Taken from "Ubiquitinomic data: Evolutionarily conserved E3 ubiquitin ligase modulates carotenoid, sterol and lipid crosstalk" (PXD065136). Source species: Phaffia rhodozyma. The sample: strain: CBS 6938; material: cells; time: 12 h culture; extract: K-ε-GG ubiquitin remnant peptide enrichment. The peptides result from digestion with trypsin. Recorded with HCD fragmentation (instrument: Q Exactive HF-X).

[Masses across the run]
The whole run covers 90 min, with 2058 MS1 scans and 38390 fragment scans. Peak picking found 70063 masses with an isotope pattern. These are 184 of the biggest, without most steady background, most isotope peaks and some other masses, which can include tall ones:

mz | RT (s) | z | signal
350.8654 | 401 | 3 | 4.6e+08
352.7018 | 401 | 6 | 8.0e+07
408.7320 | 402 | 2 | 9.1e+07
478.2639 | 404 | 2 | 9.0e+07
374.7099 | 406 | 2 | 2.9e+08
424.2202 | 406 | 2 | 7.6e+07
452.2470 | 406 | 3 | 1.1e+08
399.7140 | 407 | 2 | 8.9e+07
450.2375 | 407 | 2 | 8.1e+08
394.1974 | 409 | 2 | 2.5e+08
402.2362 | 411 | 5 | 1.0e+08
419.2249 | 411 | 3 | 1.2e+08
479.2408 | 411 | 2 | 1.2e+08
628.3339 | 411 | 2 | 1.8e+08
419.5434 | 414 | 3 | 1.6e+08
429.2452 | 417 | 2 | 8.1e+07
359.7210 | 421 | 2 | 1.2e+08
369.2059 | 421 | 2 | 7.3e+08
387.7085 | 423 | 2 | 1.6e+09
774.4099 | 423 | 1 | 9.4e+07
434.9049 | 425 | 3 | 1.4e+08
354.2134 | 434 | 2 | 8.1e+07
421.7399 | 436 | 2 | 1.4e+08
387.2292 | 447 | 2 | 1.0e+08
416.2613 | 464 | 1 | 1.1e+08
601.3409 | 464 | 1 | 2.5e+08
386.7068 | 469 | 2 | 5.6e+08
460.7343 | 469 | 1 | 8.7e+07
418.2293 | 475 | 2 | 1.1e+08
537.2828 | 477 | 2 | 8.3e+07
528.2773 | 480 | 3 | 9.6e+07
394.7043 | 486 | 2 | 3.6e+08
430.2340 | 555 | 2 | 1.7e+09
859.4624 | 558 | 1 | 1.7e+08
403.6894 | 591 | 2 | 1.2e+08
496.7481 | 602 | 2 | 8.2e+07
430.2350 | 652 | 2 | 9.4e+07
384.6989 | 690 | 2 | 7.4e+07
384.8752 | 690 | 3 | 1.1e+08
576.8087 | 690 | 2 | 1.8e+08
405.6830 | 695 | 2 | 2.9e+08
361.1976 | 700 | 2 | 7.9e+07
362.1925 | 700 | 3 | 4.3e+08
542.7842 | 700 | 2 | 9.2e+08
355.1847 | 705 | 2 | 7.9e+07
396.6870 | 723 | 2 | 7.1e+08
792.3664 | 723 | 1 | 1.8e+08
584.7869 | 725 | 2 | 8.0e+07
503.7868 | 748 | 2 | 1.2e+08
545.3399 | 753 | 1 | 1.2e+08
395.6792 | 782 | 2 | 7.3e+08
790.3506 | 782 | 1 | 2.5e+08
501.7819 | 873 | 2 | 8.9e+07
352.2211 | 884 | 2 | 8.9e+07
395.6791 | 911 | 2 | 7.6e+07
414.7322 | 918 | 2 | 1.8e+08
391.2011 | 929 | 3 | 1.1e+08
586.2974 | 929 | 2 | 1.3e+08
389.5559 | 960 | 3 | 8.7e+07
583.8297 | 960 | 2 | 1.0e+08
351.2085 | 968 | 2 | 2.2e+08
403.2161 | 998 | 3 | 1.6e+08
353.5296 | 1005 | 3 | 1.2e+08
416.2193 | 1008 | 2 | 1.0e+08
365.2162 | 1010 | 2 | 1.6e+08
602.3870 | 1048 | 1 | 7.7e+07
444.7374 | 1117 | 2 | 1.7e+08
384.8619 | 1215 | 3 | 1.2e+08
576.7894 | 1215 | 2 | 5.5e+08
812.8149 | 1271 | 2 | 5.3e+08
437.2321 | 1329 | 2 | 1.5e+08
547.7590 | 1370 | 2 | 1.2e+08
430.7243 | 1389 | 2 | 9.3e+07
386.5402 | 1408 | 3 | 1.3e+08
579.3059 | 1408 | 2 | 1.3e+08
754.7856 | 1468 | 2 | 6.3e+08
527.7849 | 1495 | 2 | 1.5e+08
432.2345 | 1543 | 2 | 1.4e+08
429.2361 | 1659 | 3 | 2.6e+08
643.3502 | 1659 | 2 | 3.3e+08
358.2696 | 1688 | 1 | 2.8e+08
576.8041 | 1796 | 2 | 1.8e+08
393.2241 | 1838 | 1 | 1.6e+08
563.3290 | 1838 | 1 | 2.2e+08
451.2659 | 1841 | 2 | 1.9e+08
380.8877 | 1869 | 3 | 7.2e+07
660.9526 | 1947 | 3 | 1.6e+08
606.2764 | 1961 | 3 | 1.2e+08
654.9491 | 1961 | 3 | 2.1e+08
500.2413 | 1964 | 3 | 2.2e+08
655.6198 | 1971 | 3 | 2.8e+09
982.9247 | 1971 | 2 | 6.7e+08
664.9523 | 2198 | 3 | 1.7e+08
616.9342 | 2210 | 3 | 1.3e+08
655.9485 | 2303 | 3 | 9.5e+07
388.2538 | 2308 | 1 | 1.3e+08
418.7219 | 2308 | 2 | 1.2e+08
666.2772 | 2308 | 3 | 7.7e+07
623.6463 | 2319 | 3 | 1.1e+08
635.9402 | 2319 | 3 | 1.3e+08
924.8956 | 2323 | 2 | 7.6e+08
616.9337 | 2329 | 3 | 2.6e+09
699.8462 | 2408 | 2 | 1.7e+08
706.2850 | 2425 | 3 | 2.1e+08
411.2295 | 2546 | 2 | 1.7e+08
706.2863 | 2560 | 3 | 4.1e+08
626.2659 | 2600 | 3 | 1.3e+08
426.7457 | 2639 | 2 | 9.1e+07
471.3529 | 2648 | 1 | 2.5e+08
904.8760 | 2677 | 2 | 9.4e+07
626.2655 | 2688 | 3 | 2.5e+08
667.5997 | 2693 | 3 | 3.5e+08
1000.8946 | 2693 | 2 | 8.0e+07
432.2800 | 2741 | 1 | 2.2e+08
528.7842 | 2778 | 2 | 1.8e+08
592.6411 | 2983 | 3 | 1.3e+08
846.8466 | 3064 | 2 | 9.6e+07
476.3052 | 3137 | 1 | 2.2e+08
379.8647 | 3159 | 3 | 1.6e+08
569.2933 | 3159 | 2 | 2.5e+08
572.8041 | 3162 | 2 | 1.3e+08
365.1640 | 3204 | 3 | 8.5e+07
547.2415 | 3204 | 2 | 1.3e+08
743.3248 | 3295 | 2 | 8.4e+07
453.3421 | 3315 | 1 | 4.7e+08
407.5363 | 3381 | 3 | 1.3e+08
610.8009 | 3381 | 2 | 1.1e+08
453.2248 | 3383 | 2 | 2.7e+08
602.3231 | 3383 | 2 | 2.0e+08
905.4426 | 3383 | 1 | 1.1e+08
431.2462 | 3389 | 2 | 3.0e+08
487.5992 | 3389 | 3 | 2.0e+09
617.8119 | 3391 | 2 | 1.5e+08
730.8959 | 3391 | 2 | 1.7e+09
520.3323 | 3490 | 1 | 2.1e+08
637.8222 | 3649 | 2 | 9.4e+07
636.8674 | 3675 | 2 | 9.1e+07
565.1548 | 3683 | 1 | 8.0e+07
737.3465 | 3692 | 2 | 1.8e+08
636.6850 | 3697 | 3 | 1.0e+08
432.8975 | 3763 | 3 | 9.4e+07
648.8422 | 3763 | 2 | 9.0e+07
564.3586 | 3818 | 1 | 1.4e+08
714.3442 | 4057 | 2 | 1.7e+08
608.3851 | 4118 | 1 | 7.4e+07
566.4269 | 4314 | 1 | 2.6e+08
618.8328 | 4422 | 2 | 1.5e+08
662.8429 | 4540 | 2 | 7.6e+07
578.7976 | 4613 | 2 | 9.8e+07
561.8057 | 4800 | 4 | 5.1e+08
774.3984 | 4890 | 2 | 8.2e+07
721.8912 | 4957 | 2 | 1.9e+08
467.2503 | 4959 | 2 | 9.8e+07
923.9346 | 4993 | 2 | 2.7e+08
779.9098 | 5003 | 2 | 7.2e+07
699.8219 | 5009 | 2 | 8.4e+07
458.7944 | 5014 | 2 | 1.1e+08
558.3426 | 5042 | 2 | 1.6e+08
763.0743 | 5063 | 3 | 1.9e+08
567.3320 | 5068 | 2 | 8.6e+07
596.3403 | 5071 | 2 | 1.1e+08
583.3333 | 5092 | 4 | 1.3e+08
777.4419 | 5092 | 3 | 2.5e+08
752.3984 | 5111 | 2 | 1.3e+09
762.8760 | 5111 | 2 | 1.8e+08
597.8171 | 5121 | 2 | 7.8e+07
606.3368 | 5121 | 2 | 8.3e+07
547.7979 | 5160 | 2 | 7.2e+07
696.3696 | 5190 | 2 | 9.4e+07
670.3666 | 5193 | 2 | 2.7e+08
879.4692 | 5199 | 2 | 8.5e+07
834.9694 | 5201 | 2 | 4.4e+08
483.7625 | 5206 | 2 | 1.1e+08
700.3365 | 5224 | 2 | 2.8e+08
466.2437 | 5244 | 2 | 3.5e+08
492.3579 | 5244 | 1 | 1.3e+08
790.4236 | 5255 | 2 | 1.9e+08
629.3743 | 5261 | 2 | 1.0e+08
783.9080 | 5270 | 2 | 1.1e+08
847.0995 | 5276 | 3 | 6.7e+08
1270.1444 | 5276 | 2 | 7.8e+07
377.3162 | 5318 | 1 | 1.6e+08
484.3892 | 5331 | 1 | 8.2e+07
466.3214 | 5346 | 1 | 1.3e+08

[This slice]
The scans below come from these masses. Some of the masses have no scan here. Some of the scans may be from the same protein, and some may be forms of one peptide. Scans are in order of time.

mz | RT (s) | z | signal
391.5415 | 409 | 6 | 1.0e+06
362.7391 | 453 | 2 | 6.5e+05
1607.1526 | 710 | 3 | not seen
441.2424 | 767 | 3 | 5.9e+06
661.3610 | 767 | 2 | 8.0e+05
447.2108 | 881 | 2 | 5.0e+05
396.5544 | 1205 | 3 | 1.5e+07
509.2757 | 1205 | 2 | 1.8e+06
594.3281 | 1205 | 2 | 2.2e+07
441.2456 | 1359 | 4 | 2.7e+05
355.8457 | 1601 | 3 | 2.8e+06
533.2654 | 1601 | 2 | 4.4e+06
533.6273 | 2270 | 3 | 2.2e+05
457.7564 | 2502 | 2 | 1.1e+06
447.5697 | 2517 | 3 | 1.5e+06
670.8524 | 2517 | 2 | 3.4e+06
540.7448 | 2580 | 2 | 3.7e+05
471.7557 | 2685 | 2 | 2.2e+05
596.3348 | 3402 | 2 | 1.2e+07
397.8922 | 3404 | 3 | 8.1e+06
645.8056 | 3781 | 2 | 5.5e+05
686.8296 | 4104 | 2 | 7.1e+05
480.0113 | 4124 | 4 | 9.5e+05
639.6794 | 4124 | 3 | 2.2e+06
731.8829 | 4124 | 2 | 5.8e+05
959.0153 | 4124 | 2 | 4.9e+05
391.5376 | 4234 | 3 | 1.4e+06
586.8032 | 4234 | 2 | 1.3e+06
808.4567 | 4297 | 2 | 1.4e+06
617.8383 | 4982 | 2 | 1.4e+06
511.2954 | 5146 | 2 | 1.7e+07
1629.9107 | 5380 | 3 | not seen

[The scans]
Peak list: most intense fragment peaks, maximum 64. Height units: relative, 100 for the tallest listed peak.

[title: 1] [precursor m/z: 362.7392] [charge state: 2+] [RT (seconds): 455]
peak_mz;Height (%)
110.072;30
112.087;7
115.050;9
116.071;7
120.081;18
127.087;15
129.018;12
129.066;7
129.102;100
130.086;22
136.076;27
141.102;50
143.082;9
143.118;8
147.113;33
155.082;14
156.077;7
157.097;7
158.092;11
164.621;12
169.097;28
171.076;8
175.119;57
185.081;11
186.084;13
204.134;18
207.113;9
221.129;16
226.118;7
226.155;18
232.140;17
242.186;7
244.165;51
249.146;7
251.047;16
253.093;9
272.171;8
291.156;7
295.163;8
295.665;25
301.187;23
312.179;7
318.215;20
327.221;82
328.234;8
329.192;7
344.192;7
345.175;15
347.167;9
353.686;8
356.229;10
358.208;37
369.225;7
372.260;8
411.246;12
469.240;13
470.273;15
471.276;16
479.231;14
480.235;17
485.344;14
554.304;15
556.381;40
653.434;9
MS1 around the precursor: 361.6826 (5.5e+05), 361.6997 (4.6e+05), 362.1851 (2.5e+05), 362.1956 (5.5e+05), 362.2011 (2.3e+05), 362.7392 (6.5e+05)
Best hit: APAIKPK (prob. 99%)
Peak assignments:
ion	m/z
y(1)-H2O	129.102
y(6)^2+	327.221
y(2)	244.165
a(2)	141.102
y(5)	556.381
y(1)	147.113
b(2)	169.097
y(1)-NH3	130.086
y(2)-H2O	226.155
y(4)	485.344
y(6)	653.434
y(3)	372.260

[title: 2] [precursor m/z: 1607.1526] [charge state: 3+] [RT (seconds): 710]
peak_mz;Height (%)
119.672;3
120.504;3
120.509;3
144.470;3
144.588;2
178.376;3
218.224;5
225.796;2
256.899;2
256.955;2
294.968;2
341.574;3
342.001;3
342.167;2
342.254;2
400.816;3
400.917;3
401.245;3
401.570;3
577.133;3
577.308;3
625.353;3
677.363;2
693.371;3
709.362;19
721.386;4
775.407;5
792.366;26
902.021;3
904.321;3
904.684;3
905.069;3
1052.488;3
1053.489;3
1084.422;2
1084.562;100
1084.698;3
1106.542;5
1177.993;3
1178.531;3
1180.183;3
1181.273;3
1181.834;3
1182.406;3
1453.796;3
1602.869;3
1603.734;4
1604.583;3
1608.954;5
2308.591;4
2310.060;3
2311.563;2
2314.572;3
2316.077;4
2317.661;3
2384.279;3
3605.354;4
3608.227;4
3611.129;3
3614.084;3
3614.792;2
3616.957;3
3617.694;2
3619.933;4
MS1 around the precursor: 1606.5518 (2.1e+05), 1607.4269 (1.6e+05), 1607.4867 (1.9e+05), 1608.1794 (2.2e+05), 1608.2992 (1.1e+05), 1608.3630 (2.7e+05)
Best hit: no reliable match

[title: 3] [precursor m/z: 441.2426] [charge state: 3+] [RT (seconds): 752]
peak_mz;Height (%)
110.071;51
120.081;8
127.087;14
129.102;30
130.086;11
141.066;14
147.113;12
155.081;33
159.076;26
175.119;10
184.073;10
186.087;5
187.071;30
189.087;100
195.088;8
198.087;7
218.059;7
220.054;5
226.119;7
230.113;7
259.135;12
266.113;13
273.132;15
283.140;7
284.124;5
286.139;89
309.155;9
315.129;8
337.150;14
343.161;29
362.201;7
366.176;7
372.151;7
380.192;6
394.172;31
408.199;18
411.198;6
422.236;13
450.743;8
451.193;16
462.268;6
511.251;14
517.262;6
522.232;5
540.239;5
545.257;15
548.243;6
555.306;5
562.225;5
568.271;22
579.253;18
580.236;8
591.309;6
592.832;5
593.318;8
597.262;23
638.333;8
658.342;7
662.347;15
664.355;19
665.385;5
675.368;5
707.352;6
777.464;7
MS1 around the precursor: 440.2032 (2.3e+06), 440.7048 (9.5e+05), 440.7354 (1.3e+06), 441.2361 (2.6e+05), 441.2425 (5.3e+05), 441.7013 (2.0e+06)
Best hit: HGVNHLK[GG]FQK (prob. 99%)
Peak assignments:
ion	m/z
imm. H	110.071
y(1)-H2O	129.102
b(4)	408.199
b(5)^2+	273.132
b(5)	545.257
y(3)	422.236
y(1)	147.113
y(1)-NH3	130.086
b(7)^2+	450.743
b(2)	195.088
imm. F	120.081
y(5)	777.464
b(6)	658.342
a(5)	517.262
y(9)^2+	592.832

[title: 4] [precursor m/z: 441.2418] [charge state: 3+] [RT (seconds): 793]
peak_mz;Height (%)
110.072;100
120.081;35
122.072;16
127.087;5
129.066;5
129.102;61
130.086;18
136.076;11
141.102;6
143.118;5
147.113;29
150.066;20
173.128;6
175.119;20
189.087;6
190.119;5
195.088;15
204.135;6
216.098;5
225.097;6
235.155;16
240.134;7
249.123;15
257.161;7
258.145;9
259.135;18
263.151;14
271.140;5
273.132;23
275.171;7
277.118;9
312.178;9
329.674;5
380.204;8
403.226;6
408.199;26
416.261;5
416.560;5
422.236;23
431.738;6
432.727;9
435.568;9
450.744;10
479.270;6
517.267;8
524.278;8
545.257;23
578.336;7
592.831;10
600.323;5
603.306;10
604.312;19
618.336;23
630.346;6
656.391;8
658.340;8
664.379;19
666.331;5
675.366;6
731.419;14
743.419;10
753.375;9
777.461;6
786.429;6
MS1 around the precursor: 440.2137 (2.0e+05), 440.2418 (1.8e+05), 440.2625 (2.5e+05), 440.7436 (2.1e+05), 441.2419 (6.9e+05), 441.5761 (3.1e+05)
Same precursor as scan 3. The peaks in common include that scan's b(5), b(5)^2+, b(6), b(7)^2+, y(1), y(3), y(5) and y(9)^2+.
Best hit: HGVNHLK[GG]FQK (prob. 99%)
Peak assignments:
ion	m/z
imm. H	110.072
y(1)-H2O	129.102
imm. F	120.081
y(1)	147.113
b(4)	408.199
b(5)^2+	273.132
y(3)	422.236
b(5)	545.257
y(4)	664.379
y(1)-NH3	130.086
b(2)	195.088
b(7)^2+	450.744
y(9)^2+	592.831
prec-NH3^3+	435.568
y(2)-NH3	258.145
a(4)	380.204
b(8)^2+	524.278
a(5)	517.267
b(6)	658.340
y(2)-H2O	257.161
y(2)	275.171
a(6)	630.346
y(5)	777.461
b(6)^2+	329.674
internal GVN	271.140

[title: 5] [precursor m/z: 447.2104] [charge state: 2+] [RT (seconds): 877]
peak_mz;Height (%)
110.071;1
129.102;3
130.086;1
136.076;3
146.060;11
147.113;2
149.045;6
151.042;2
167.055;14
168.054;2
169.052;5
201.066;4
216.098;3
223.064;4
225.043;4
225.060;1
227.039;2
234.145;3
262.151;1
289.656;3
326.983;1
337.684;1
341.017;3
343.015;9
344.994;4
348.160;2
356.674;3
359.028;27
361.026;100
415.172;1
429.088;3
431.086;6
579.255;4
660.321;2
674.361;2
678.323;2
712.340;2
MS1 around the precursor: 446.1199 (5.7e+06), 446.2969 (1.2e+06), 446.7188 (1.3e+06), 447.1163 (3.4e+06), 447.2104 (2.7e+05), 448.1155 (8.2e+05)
Best hit: TNVMGESR (prob. 90%)
Peak assignments:
ion	m/z
y(5)	579.255
b(2)	216.098
y(6)	678.323
y(6)-H2O	660.321
y(2)	262.151

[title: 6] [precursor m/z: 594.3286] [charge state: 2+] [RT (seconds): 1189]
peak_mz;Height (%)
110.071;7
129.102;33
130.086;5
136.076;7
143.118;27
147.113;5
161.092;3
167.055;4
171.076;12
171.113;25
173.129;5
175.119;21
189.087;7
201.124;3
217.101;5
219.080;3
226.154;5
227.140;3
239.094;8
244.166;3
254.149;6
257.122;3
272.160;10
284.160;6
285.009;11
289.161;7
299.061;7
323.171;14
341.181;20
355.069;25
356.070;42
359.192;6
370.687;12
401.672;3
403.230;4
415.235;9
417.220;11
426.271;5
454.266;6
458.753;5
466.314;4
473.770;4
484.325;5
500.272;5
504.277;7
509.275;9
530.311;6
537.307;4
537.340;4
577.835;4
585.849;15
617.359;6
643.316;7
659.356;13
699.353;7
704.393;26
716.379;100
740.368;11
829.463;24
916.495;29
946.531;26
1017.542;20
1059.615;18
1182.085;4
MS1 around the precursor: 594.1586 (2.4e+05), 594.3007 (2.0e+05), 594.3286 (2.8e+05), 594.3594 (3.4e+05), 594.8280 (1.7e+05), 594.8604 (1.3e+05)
Best hit: GLTSIGK[GG]QNR (prob. 99%)
Peak assignments:
ion	m/z
y(5)	716.379
y(7)	916.495
a(2)	143.118
b(2)	171.113
y(6)	829.463
y(1)	175.119
b(4)-H2O	341.181
y(8)	1017.542
y(4)	659.356
internal TS-H2O	171.076
y(3)	417.220
b(3)	272.160
y(6)^2+	415.235
y(8)^2+	509.275
internal TS	189.087
y(2)	289.161
y(5)-NH3	699.353
b(3)-H2O	254.149
b(4)	359.192
b(5)-H2O	454.266
y(7)^2+	458.753
internal SI-CO	173.129
y(8)-H2O^2+	500.272
internal SI	201.124
a(3)	244.166
internal TS-CO	161.092

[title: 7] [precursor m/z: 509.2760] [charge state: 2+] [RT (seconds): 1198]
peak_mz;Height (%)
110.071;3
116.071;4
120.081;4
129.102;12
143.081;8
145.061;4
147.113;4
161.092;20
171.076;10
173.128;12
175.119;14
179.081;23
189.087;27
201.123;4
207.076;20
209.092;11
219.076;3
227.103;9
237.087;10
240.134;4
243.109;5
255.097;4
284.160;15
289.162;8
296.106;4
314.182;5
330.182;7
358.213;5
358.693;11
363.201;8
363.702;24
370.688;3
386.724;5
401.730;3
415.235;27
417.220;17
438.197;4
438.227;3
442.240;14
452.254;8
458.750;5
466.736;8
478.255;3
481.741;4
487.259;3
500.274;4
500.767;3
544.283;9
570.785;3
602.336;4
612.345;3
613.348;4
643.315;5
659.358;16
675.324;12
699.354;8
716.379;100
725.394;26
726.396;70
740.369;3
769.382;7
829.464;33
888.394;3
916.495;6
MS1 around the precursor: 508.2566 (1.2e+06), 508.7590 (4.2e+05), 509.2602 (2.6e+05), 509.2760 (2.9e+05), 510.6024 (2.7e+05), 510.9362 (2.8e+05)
Compared with scan 6, the neutral mass is about 170.11 Da lighter. The two peak together, so the shorter may have broken off the longer in the ion source. Shared peaks include scan 6's y(2), y(3), y(4), y(5), y(6), y(6)^2+, y(7) and y(7)^2+. Shifted by that mass: scan 6's b(4) to 189.087 (b(2) here).
Best hit: TSIGK[GG]QNR (prob. 99%)
Peak assignments:
ion	m/z
y(5)	716.379
y(6)	829.464
b(2)	189.087
y(6)^2+	415.235
a(2)	161.092
y(3)	417.220
y(4)	659.358
b(3)-H2O	284.160
y(1)	175.119
internal SI-CO	173.128
y(5)^2+	358.693
b(2)-H2O	171.076
y(2)	289.162
y(5)-NH3	699.354
y(4)^2+	330.182
y(7)	916.495
internal QN	243.109
y(7)^2+	458.750
internal SI	201.123
prec-H2O^2+	500.274

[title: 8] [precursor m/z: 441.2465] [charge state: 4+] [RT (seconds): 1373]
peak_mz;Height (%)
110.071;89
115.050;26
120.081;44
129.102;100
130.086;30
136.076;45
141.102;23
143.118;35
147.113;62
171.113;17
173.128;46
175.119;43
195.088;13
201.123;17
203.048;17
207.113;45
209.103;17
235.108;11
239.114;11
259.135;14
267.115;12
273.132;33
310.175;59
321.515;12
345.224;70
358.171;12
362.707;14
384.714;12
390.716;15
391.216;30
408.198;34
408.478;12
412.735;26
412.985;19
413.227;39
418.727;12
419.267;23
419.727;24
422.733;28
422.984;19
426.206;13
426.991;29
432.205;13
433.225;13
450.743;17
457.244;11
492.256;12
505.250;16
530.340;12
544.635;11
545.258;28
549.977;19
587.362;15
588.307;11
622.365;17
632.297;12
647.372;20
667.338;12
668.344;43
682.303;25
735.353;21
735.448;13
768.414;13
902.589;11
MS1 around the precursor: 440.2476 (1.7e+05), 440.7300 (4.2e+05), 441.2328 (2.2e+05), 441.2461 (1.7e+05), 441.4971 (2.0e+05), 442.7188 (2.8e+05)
Compared with scan 3, this peptide measures about 440.25 Da heavier. The peaks in common include scan 3's b(2), b(4), b(5), b(5)^2+ and b(7)^2+. Shifted by that mass: that scan's y(1) to 587.362 (y(4) here).
Best hit: HGVNHLK[GG]FQK[GG]GLR (prob. 85%)
Peak assignments:
ion	m/z
imm. H	110.071
y(3)	345.224
imm. F	120.081
y(1)	175.119
b(4)	408.198
b(5)^2+	273.132
b(5)	545.258
b(7)^2+	450.743
y(4)	587.362
b(2)	195.088
b(11)^3+	492.256
b(9)^2+	588.307

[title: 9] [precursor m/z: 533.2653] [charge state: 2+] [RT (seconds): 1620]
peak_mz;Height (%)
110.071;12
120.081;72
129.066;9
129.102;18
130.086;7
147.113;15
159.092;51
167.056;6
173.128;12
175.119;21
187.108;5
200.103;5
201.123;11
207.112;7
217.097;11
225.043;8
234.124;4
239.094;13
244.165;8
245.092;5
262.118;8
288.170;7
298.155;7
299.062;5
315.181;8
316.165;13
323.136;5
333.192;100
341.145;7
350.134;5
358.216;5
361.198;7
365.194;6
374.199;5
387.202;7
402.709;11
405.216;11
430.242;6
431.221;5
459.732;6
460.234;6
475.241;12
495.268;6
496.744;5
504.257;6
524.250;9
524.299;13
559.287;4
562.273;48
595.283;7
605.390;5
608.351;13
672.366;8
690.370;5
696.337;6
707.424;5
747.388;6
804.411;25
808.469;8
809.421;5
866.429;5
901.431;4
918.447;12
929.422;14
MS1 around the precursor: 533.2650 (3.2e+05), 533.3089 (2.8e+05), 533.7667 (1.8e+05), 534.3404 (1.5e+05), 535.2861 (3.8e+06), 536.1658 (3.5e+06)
Best hit: FNK[GG]SNWR (prob. 99%)
Peak assignments:
ion	m/z
imm. F	120.081
imm. W	159.092
y(4)	562.273
y(5)	804.411
y(1)	175.119
y(3)	475.241
y(6)	918.447
y(5)^2+	402.709
b(2)	262.118
y(2)	361.198
y(6)^2+ M+1	460.234
b(3)	504.257
y(6)^2+	459.732
b(2)-NH3	245.092
y(6)-NH3	901.431
a(2)	234.124

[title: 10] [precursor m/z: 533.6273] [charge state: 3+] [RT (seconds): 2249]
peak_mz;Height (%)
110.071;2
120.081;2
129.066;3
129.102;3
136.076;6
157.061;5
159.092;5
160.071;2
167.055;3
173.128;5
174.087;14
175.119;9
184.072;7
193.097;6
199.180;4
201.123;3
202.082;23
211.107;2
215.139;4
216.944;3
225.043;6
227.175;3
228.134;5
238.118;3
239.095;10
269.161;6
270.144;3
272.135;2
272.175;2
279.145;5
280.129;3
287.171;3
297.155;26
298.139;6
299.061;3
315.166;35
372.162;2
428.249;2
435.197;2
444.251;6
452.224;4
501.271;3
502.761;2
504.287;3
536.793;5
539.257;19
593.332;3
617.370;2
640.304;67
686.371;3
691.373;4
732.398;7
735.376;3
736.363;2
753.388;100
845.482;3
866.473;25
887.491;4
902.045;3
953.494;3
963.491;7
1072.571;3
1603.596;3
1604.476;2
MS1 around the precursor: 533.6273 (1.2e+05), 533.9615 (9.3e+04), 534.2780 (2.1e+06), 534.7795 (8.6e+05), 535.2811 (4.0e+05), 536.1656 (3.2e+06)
Best hit: INWIANPVHK[GG]HR (prob. 90%)
Peak assignments:
ion	m/z
y(1)	175.119
y(6)^2+	444.251
y(8)^2+	536.793
imm. W	159.092
b(2)	228.134
y(4)	691.373
y(6)	887.491
y(8)	1072.571
y(7)^2+	501.271
y(10)^2+	686.371
y(9)^2+	593.332
imm. H	110.071
b(2)-NH3	211.107
Further peaks fit a co-eluting peptide: NSIITSYNR, charge 2, m/z 534.28; its peaks: b(2) 202.082, b(3) 315.166, b(4) 428.249, y(3) 452.224, y(4) 539.257, y(5) 640.304, y(6) 753.388, y(7) 866.473

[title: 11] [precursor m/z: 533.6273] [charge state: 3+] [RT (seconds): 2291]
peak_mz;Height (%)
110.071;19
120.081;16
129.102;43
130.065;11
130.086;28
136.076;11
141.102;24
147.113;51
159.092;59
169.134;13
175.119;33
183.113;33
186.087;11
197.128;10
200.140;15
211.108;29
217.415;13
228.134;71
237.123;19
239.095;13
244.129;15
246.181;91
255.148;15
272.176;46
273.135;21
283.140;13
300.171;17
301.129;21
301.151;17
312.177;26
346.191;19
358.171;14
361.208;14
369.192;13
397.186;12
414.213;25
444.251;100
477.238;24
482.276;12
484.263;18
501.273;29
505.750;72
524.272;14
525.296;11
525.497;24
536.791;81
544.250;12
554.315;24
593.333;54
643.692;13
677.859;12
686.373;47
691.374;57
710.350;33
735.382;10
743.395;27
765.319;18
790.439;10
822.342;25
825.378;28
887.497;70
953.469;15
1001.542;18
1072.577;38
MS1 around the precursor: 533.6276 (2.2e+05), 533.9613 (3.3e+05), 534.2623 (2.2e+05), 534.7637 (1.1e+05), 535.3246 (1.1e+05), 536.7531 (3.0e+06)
Same precursor as scan 10. The peaks in common include scan 10's y(4), y(6), y(6)^2+, y(7)^2+, y(8), y(8)^2+, y(9)^2+ and y(10)^2+.
Best hit: INWIANPVHK[GG]HR (prob. 99%)
Peak assignments:
ion	m/z
y(6)^2+	444.251
y(8)^2+	536.791
b(2)	228.134
y(6)	887.497
imm. W	159.092
y(4)	691.374
y(9)^2+	593.333
y(10)^2+	686.373
internal WI-CO	272.176
y(8)	1072.577
y(1)	175.119
b(2)-NH3	211.108
y(7)^2+	501.273
y(11)^2+	743.395
y(2)	312.177
b(3)	414.213
y(3)	554.315
internal NW	301.129
internal NW-CO	273.135
y(4)^2+	346.191
imm. H	110.071
y(7)	1001.542
internal WI	300.171
a(2)	200.140
internal PV-CO	169.134
internal ANP	283.140
b(3)-NH3	397.186
y(10)-NH3^2+	677.859
internal AN	186.087
y(5)	790.439
internal PV	197.128

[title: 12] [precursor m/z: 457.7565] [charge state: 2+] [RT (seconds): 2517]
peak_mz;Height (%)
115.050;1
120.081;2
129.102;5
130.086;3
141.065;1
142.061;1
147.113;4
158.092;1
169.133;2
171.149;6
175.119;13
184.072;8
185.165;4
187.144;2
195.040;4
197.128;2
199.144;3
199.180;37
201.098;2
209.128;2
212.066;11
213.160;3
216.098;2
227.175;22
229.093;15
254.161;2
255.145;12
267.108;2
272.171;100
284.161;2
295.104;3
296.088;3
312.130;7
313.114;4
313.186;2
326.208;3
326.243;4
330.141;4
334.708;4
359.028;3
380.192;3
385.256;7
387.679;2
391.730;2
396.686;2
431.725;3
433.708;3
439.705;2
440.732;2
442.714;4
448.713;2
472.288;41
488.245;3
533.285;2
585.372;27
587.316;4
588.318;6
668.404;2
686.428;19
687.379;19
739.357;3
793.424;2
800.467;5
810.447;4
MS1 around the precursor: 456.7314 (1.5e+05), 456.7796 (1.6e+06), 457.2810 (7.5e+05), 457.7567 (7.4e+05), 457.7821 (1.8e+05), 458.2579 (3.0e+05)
Best hit: NNTLSLPR (prob. 99%)
Peak assignments:
ion	m/z
y(2)	272.171
y(4)	472.288
y(5)	585.372
b(2)	229.093
y(1)	175.119
y(2)-NH3	255.145
b(2)-NH3	212.066
y(3)	385.256
b(3)-H2O	312.130
y(7)	800.467
b(3)-NH3	313.114
b(3)	330.141
y(6)-H2O^2+	334.708
a(2)	201.098
y(6)-H2O	668.404
y(7)-H2O^2+	391.730
internal NT	216.098
y(2)-H2O	254.161
y(1)-NH3	158.092

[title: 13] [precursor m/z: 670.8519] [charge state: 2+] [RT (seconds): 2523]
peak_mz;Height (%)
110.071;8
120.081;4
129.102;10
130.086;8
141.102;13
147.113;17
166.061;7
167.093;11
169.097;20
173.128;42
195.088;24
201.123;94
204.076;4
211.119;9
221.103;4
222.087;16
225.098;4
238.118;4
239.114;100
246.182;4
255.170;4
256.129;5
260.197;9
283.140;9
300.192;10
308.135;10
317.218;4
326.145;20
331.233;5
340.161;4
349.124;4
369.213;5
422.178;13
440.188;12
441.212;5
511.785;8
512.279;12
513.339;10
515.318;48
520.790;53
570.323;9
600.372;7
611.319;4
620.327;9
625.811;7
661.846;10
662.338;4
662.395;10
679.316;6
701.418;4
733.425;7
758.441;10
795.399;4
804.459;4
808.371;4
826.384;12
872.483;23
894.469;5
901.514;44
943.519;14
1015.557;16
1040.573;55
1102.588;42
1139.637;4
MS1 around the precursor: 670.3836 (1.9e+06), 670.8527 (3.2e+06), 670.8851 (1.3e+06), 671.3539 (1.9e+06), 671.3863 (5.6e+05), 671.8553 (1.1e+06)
Best hit: THSNPAAFPSALK (prob. 99%)
Peak assignments:
ion	m/z
b(2)	239.114
y(5)	515.318
y(9)	901.514
y(11)	1102.588
internal PA	169.097
b(3)	326.145
y(1)	147.113
y(10)	1015.557
internal PA-CO	141.102
b(4)-H2O	422.178
b(4)	440.188
b(8)	826.384
y(1)-H2O	129.102
b(3)-H2O	308.135
prec-H2O^2+	661.846
a(2)	211.119
y(2)	260.197
internal NPA	283.140
y(12)^2+	620.327
imm. H	110.071
y(1)-NH3	130.086
y(7)	733.425
b(7)	679.316
internal PSAL	369.213
internal PSA	256.129
y(3)	331.233
internal PSA-H2O	238.118
b(8)-H2O	808.371
y(12)-H2O^2+	611.319
b(2)-H2O	221.103
y(8)	804.459
internal HS	225.098
b(7)^2+	340.161
imm. F	120.081
prec-NH3^2+	662.338
Further peaks fit a co-eluting peptide: TVVPANGTSPVAVK, charge 2, m/z 670.38; its peaks: b(2) 201.123, y(2) 246.182, b(3) 300.192, y(3) 317.218, y(5) 513.339, y(6) 600.372, y(7) 701.418, y(8) 758.441, y(9) 872.483, y(10) 943.519, y(11) 1040.573, y(12) 1139.637

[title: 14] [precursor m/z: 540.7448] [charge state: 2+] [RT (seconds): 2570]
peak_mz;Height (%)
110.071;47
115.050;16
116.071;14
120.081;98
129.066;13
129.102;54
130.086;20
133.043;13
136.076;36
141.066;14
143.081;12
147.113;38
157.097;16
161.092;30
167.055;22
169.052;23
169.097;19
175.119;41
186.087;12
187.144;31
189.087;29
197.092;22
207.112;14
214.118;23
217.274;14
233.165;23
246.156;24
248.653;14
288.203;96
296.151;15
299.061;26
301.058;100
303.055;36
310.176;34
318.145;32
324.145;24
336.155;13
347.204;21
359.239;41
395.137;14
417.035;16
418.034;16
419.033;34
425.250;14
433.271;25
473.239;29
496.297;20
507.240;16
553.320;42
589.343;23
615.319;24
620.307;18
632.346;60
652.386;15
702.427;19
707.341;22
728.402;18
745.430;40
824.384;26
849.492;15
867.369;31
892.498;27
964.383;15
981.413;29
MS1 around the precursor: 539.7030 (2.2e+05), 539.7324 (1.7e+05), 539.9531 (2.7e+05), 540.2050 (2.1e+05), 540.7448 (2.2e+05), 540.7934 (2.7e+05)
Best hit: VNC[Carbamidomethyl]SFYYK (prob. 99%)
Peak assignments:
ion	m/z
imm. F	120.081
y(1)-H2O	129.102
y(1)	147.113
imm. Y	136.076
y(2)	310.176
y(6)	867.369
y(7)	981.413
y(3)	473.239
b(2)	214.118
y(5)	707.341
b(2)-NH3	197.092
y(1)-NH3	130.086
y(4)	620.307
y(7)-NH3	964.383
internal C[Carbamidomethyl]SF	395.137
imm. C(cam)	133.043

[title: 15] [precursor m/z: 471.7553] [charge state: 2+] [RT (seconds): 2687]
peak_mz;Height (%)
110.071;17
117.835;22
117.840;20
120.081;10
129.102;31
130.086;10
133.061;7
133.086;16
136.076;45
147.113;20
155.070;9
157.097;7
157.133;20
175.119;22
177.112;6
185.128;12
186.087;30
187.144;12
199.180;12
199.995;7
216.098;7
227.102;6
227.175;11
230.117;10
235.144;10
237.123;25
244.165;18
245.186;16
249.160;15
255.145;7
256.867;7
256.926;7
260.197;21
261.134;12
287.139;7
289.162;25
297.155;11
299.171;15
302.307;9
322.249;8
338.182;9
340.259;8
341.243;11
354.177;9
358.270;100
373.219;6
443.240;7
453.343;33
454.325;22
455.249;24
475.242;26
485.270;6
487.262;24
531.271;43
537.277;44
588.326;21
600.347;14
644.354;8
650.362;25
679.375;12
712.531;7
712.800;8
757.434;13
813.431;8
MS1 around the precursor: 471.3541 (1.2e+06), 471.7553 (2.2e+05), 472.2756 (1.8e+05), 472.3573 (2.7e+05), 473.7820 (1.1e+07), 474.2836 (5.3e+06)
Best hit: unidentified

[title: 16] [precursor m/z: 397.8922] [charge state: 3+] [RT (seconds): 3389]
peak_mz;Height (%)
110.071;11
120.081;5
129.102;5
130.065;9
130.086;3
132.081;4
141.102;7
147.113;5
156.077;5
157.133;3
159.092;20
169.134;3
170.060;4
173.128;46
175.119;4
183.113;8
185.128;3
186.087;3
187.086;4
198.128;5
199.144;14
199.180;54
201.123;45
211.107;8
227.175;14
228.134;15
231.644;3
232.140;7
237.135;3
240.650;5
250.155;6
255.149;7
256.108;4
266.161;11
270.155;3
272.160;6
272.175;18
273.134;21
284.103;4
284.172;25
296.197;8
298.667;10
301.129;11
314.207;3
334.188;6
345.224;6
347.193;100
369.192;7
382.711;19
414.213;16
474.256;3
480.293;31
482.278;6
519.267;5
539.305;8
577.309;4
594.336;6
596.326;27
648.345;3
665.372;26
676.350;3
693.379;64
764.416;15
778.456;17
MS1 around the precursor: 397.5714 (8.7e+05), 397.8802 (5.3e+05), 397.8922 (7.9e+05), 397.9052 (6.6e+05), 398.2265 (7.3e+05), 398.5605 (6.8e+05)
Relative to scan 10, this peptide measures about 407.21 Da lighter. Recurring here: that scan's b(2). Moved by the same mass, divided by the ion's charge: that scan's y(4) to 284.172 (y(2) here), y(6) to 480.293 (y(4) here), y(6)^2+ to 240.650 (y(4)^2+ here), y(8) to 665.372 (y(6) here).
Best hit: INWIANPVHK (prob. 99%)
Peak assignments:
ion	m/z
y(4)	480.293
y(6)	665.372
y(2)	284.172
imm. W	159.092
y(7)	778.456
b(3)	414.213
b(2)	228.134
imm. H	110.071
y(2)-H2O	266.161
b(2)-NH3	211.107
y(5)	594.336
internal PVH	334.188
y(1)	147.113
y(1)-H2O	129.102
y(4)^2+	240.650
y(5)-NH3	577.309
y(6)-NH3	648.345
y(1)-NH3	130.086
y(8)-NH3^2+	474.256

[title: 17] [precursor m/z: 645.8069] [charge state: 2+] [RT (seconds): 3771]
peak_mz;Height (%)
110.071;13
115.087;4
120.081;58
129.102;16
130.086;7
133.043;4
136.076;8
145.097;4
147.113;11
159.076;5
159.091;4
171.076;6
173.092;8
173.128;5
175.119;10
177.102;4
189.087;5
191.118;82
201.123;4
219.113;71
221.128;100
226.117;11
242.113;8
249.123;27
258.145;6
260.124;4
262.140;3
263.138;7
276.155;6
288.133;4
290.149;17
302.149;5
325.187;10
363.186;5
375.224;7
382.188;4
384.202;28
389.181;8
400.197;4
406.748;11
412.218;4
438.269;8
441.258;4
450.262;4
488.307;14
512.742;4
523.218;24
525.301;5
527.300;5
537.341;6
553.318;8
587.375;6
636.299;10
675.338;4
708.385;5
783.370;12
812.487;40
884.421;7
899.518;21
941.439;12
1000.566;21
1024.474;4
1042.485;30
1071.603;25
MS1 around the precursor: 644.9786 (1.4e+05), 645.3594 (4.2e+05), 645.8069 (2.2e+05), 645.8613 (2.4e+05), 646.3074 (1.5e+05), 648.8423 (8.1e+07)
Best hit: TFTGTFIC[Carbamidomethyl]TDK (prob. 99%)
Peak assignments:
ion	m/z
a(2)	221.128
imm. F	120.081
y(9)	1042.485
b(2)	249.123
y(4)	523.218
y(1)-H2O	129.102
y(6)	783.370
y(8)	941.439
y(1)	147.113
y(5)	636.299
internal TGT-H2O	242.113
b(4)-H2O	389.181
y(1)-NH3	130.086
y(7)	884.421
y(3)	363.186
internal TGT	260.124
y(9)-H2O^2+	512.742
y(9)-H2O	1024.474
imm. C(cam)	133.043
y(2)	262.140
Further peaks fit a co-eluting peptide: AFATSPQVLVEK, charge 2, m/z 645.36; its peaks: b(2) 219.113, y(2) 276.155, b(3) 290.149, y(3) 375.224, y(4) 488.307, y(5) 587.375, y(7) 812.487, y(8) 899.518, y(9) 1000.566, y(10) 1071.603

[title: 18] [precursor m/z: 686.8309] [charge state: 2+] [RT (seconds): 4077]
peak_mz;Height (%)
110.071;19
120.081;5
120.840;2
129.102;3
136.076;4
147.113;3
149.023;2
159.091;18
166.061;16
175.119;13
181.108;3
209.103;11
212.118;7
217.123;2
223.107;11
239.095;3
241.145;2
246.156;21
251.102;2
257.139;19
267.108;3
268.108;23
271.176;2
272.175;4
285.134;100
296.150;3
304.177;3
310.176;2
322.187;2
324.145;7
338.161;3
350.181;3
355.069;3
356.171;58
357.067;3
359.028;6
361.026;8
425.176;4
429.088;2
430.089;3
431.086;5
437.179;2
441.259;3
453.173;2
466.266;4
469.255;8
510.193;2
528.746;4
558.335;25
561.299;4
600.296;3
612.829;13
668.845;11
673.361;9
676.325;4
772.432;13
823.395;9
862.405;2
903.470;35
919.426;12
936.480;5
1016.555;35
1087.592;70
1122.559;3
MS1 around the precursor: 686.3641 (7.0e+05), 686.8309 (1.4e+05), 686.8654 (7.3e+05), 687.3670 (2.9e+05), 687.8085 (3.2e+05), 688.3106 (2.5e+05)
Best hit: SYWINQDGVYK (prob. 70%)
Peak assignments:
ion	m/z
imm. W	159.091
a(2)	223.107
y(7)	823.395
y(8)	936.480
y(4)	466.266
imm. Y	136.076
y(1)-H2O	129.102
y(9)	1122.559
y(1)	147.113
b(3)	437.179
b(2)	251.102
y(2)	310.176

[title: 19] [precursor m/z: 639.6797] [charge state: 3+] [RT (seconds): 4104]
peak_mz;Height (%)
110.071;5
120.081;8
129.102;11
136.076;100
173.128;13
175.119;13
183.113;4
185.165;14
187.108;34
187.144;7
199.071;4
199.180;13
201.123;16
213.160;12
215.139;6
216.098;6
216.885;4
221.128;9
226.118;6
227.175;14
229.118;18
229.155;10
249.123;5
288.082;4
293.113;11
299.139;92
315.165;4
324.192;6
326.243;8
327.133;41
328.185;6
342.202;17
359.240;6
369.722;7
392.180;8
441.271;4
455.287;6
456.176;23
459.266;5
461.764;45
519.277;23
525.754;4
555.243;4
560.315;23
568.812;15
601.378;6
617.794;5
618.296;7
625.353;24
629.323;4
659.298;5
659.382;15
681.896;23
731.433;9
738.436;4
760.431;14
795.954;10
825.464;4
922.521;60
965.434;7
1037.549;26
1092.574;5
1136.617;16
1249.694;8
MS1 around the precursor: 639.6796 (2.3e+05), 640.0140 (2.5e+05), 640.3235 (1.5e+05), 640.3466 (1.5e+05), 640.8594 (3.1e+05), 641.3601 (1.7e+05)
Best hit: YYEVILVDPSHK[GG]AIR (prob. 99%)
Peak assignments:
ion	m/z
imm. Y	136.076
a(2)	299.139
y(7)	922.521
y(7)^2+	461.764
b(2)	327.133
y(8)	1037.549
y(10)^2+	625.353
y(11)^2+	681.896
y(8)^2+	519.277
b(3)	456.176
internal EV	229.118
internal EVI	342.202
y(9)	1136.617
internal EV-CO	201.123
y(9)^2+	568.812
internal VI-CO	185.165
internal IL	227.175
y(1)	175.119
internal IL-CO	199.180
internal VI	213.160
internal YE	293.113
y(13)^2+	795.954
y(12)^2+	731.433
internal YEV	392.180
y(10)	1249.694
internal VIL	326.243
y(5)^2+	369.722
internal EVIL	455.287
y(3)	359.240
internal EVI-H2O	324.192
internal LVD	328.185
y(4)	601.378
imm. H	110.071
internal ILVD	441.271
y(6)	825.464
y(5)	738.436
b(4)	555.243

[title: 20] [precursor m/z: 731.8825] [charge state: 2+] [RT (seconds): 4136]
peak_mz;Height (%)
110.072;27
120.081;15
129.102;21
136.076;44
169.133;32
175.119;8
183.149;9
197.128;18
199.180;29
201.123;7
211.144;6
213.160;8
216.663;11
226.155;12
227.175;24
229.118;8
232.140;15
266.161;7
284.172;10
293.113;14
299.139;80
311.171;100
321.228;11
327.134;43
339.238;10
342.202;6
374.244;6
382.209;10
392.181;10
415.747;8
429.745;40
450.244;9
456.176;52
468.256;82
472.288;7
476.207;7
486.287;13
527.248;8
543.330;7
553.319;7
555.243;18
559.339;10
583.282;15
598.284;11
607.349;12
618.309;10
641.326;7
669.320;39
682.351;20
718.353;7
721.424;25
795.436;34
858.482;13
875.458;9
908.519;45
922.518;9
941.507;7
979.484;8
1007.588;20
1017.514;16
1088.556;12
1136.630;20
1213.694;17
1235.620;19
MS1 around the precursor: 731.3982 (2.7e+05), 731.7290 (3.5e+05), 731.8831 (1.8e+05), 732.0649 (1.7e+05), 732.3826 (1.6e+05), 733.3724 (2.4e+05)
Relative to scan 19, this peptide measures about 454.27 Da lighter. Shared peaks include that scan's b(2), b(3) and b(4). Moved by the same mass: that scan's y(5) to 284.172 (y(2) here), y(7) to 468.256 (y(4) here), y(8) to 583.282 (y(5) here), y(9) to 682.351 (y(6) here), y(10) to 795.436 (y(7) here).
Best hit: YYEVILVDPSHK (prob. 99%)
Peak assignments:
ion	m/z
y(4)	468.256
a(2)	299.139
b(3)	456.176
y(8)	908.519
imm. Y	136.076
b(2)	327.134
y(7)	795.436
internal IL-CO	199.180
imm. H	110.072
internal IL	227.175
y(1)-H2O	129.102
y(10)	1136.630
y(9)	1007.588
y(6)	682.351
b(4)	555.243
y(5)	583.282
internal YE	293.113
y(2)	284.172
internal YEV	392.181
y(4)-H2O	450.244
internal VI	213.160
a(4)	527.248
internal EV	229.118
internal EV-CO	201.123
y(2)-H2O	266.161
internal EVI	342.202

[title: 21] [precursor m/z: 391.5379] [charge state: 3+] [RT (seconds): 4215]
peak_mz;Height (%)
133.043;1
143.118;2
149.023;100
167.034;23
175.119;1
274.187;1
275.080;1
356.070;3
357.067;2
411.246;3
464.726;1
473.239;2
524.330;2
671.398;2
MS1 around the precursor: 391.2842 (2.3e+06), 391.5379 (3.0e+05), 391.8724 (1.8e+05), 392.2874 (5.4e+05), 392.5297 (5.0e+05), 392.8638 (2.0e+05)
Best hit: GGLC[Carbamidomethyl]NFLHVR (prob. 90%)
Peak assignments:
ion	m/z
y(3)	411.246
y(7)^2+	473.239
y(4)	524.330
y(5)	671.398
y(7)-NH3^2+	464.726
y(1)	175.119
imm. C(cam)	133.043
y(2)	274.187

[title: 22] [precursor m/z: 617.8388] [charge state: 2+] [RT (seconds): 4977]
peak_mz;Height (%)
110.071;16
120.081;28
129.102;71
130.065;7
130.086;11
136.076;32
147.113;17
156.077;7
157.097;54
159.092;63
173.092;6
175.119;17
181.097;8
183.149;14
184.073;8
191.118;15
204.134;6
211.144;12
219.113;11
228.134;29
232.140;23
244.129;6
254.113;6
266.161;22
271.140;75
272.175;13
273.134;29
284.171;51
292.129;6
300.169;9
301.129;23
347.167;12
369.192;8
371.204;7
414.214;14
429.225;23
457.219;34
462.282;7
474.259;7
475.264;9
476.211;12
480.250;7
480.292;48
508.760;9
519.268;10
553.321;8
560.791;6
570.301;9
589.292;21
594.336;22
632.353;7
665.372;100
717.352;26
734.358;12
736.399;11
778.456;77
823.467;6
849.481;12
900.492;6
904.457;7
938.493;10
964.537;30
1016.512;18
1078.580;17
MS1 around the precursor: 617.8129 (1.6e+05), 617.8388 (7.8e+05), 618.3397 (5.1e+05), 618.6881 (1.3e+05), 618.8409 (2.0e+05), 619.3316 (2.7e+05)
Compared with scan 16, the neutral mass is about 43.01 Da heavier. Shared peaks include scan 16's y(1), y(2), y(4), y(5), y(6) and y(7). Shifted by that mass: scan 16's b(2) to 271.140, b(3) to 457.219.
Best hit: [Carbamyl]-INWIANPVHK (prob. 90%)
Peak assignments:
ion	m/z
y(6)	665.372
y(7)	778.456
b(2)	271.140
a(1)	129.102
imm. W	159.092
b(1)	157.097
y(2)	284.171
y(4)	480.292
b(3)	457.219
y(8)	964.537
internal NW-CO	273.134
a(3)	429.225
internal NW	301.129
y(5)	594.336
y(2)-H2O	266.161
y(1)	147.113
y(9)	1078.580
imm. H	110.071
internal NWI	414.214
internal WI-CO	272.175
y(1)-NH3	130.086
internal WI	300.169
b(4)	570.301
internal WIA	371.204
y(8)-NH3^2+	474.259
y(4)-H2O	462.282
b(2)-NH3	254.113

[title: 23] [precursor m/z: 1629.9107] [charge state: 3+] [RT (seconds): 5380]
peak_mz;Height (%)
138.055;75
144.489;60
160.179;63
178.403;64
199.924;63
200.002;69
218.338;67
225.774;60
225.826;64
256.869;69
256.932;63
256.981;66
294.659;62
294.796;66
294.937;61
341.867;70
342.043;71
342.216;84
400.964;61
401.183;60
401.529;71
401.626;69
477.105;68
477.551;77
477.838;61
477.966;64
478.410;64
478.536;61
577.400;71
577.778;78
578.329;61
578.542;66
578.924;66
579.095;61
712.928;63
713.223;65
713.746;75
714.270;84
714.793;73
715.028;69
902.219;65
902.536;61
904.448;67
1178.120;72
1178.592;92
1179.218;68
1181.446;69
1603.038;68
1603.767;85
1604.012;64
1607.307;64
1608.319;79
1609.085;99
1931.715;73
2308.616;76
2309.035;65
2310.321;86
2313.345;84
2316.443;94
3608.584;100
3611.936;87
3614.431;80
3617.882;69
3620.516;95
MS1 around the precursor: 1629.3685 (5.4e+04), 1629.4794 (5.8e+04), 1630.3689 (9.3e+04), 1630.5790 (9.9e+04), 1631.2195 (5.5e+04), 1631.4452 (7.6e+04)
Best hit: unassigned

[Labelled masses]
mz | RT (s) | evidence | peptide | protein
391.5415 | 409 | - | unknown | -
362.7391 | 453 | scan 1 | APAIKPK | DNA-directed RNA polymerase subunit (A0A0F7SFB2)
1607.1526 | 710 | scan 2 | unknown | -
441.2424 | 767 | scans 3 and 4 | HGVNHLK[GG]FQK | Ribosomal protein L15 (A0A0F7SEZ5)
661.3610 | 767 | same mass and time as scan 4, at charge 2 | HGVNHLK[GG]FQK | Ribosomal protein L15 (A0A0F7SEZ5)
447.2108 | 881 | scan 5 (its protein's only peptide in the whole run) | TNVMGESR | Predicted coiled-coil protein (A0A0F7SGD4) (rests on one peptide)
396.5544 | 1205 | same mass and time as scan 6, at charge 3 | GLTSIGK[GG]QNR | Ribosomal protein L15 (A0A0F7SEZ5)
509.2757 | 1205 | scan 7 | TSIGK[GG]QNR | Ribosomal protein L15 (A0A0F7SEZ5)
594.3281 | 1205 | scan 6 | GLTSIGK[GG]QNR | Ribosomal protein L15 (A0A0F7SEZ5)
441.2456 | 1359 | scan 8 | HGVNHLK[GG]FQK[GG]GLR | Ribosomal protein L15 (A0A0F7SEZ5)
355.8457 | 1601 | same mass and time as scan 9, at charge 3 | FNK[GG]SNWR | Ribosomal protein L15 (A0A0F7SEZ5)
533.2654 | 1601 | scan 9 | FNK[GG]SNWR | Ribosomal protein L15 (A0A0F7SEZ5)
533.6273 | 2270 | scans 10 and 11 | INWIANPVHK[GG]HR | Ribosomal protein L15 (A0A0F7SEZ5)
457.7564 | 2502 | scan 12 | NNTLSLPR | Ribosomal protein L15 (A0A0F7SEZ5)
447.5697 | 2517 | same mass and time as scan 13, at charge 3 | THSNPAAFPSALK | DNA-directed RNA polymerase subunit (A0A0F7SFB2)
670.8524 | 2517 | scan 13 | THSNPAAFPSALK | DNA-directed RNA polymerase subunit (A0A0F7SFB2)
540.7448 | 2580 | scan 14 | VNC[Carbamidomethyl]SFYYK | Rna-binding domain-containing protein (A0A0F7SKQ7)
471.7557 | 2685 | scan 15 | unknown | -
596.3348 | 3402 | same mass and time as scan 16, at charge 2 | INWIANPVHK | Ribosomal protein L15 (A0A0F7SEZ5)
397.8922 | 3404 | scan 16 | INWIANPVHK | Ribosomal protein L15 (A0A0F7SEZ5)
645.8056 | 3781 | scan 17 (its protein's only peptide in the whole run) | TFTGTFIC[Carbamidomethyl]TDK | U1 snRNP component (A0A0F7ST67) (rests on one peptide)
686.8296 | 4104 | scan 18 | SYWINQDGVYK (uncertain) | Ribosomal protein L15 (A0A0F7SEZ5), if the peptide is right
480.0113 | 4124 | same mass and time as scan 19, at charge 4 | YYEVILVDPSHK[GG]AIR | Ribosomal protein L15 (A0A0F7SEZ5)
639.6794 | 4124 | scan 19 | YYEVILVDPSHK[GG]AIR | Ribosomal protein L15 (A0A0F7SEZ5)
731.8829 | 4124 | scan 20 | YYEVILVDPSHK | Ribosomal protein L15 (A0A0F7SEZ5)
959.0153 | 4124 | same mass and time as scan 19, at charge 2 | YYEVILVDPSHK[GG]AIR | Ribosomal protein L15 (A0A0F7SEZ5)
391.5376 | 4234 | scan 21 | GGLC[Carbamidomethyl]NFLHVR | Rna-binding domain-containing protein (A0A0F7SKQ7)
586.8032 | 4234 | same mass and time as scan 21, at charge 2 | GGLC[Carbamidomethyl]NFLHVR | Rna-binding domain-containing protein (A0A0F7SKQ7)
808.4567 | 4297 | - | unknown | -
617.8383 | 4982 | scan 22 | [Carbamyl]-INWIANPVHK | Ribosomal protein L15 (A0A0F7SEZ5)
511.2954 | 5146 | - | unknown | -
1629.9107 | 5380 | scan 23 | unknown | -

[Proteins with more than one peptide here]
- Scans 1 and 13: 2 peptides of DNA-directed RNA polymerase subunit (A0A0F7SFB2, Phaffia rhodozyma). These scans cover residues 2-8 and 55-67 of its 131 residues.
- Scans 3, 4, 6, 7, 8, 9, 10, 11, 12, 16, 19, 20 and 22: 10 peptides of Ribosomal protein L15 (A0A0F7SEZ5, Phaffia rhodozyma). These scans cover residues 87-99, 129-143, 148-159, 163-172, 180-186 and 192-199 of its 201 residues. Scan 18 may belong here too.
- Scans 14 and 21: 2 peptides of Rna-binding domain-containing protein (A0A0F7SKQ7, Phaffia rhodozyma). These scans cover residues 98-105 and 241-250 of its 339 residues.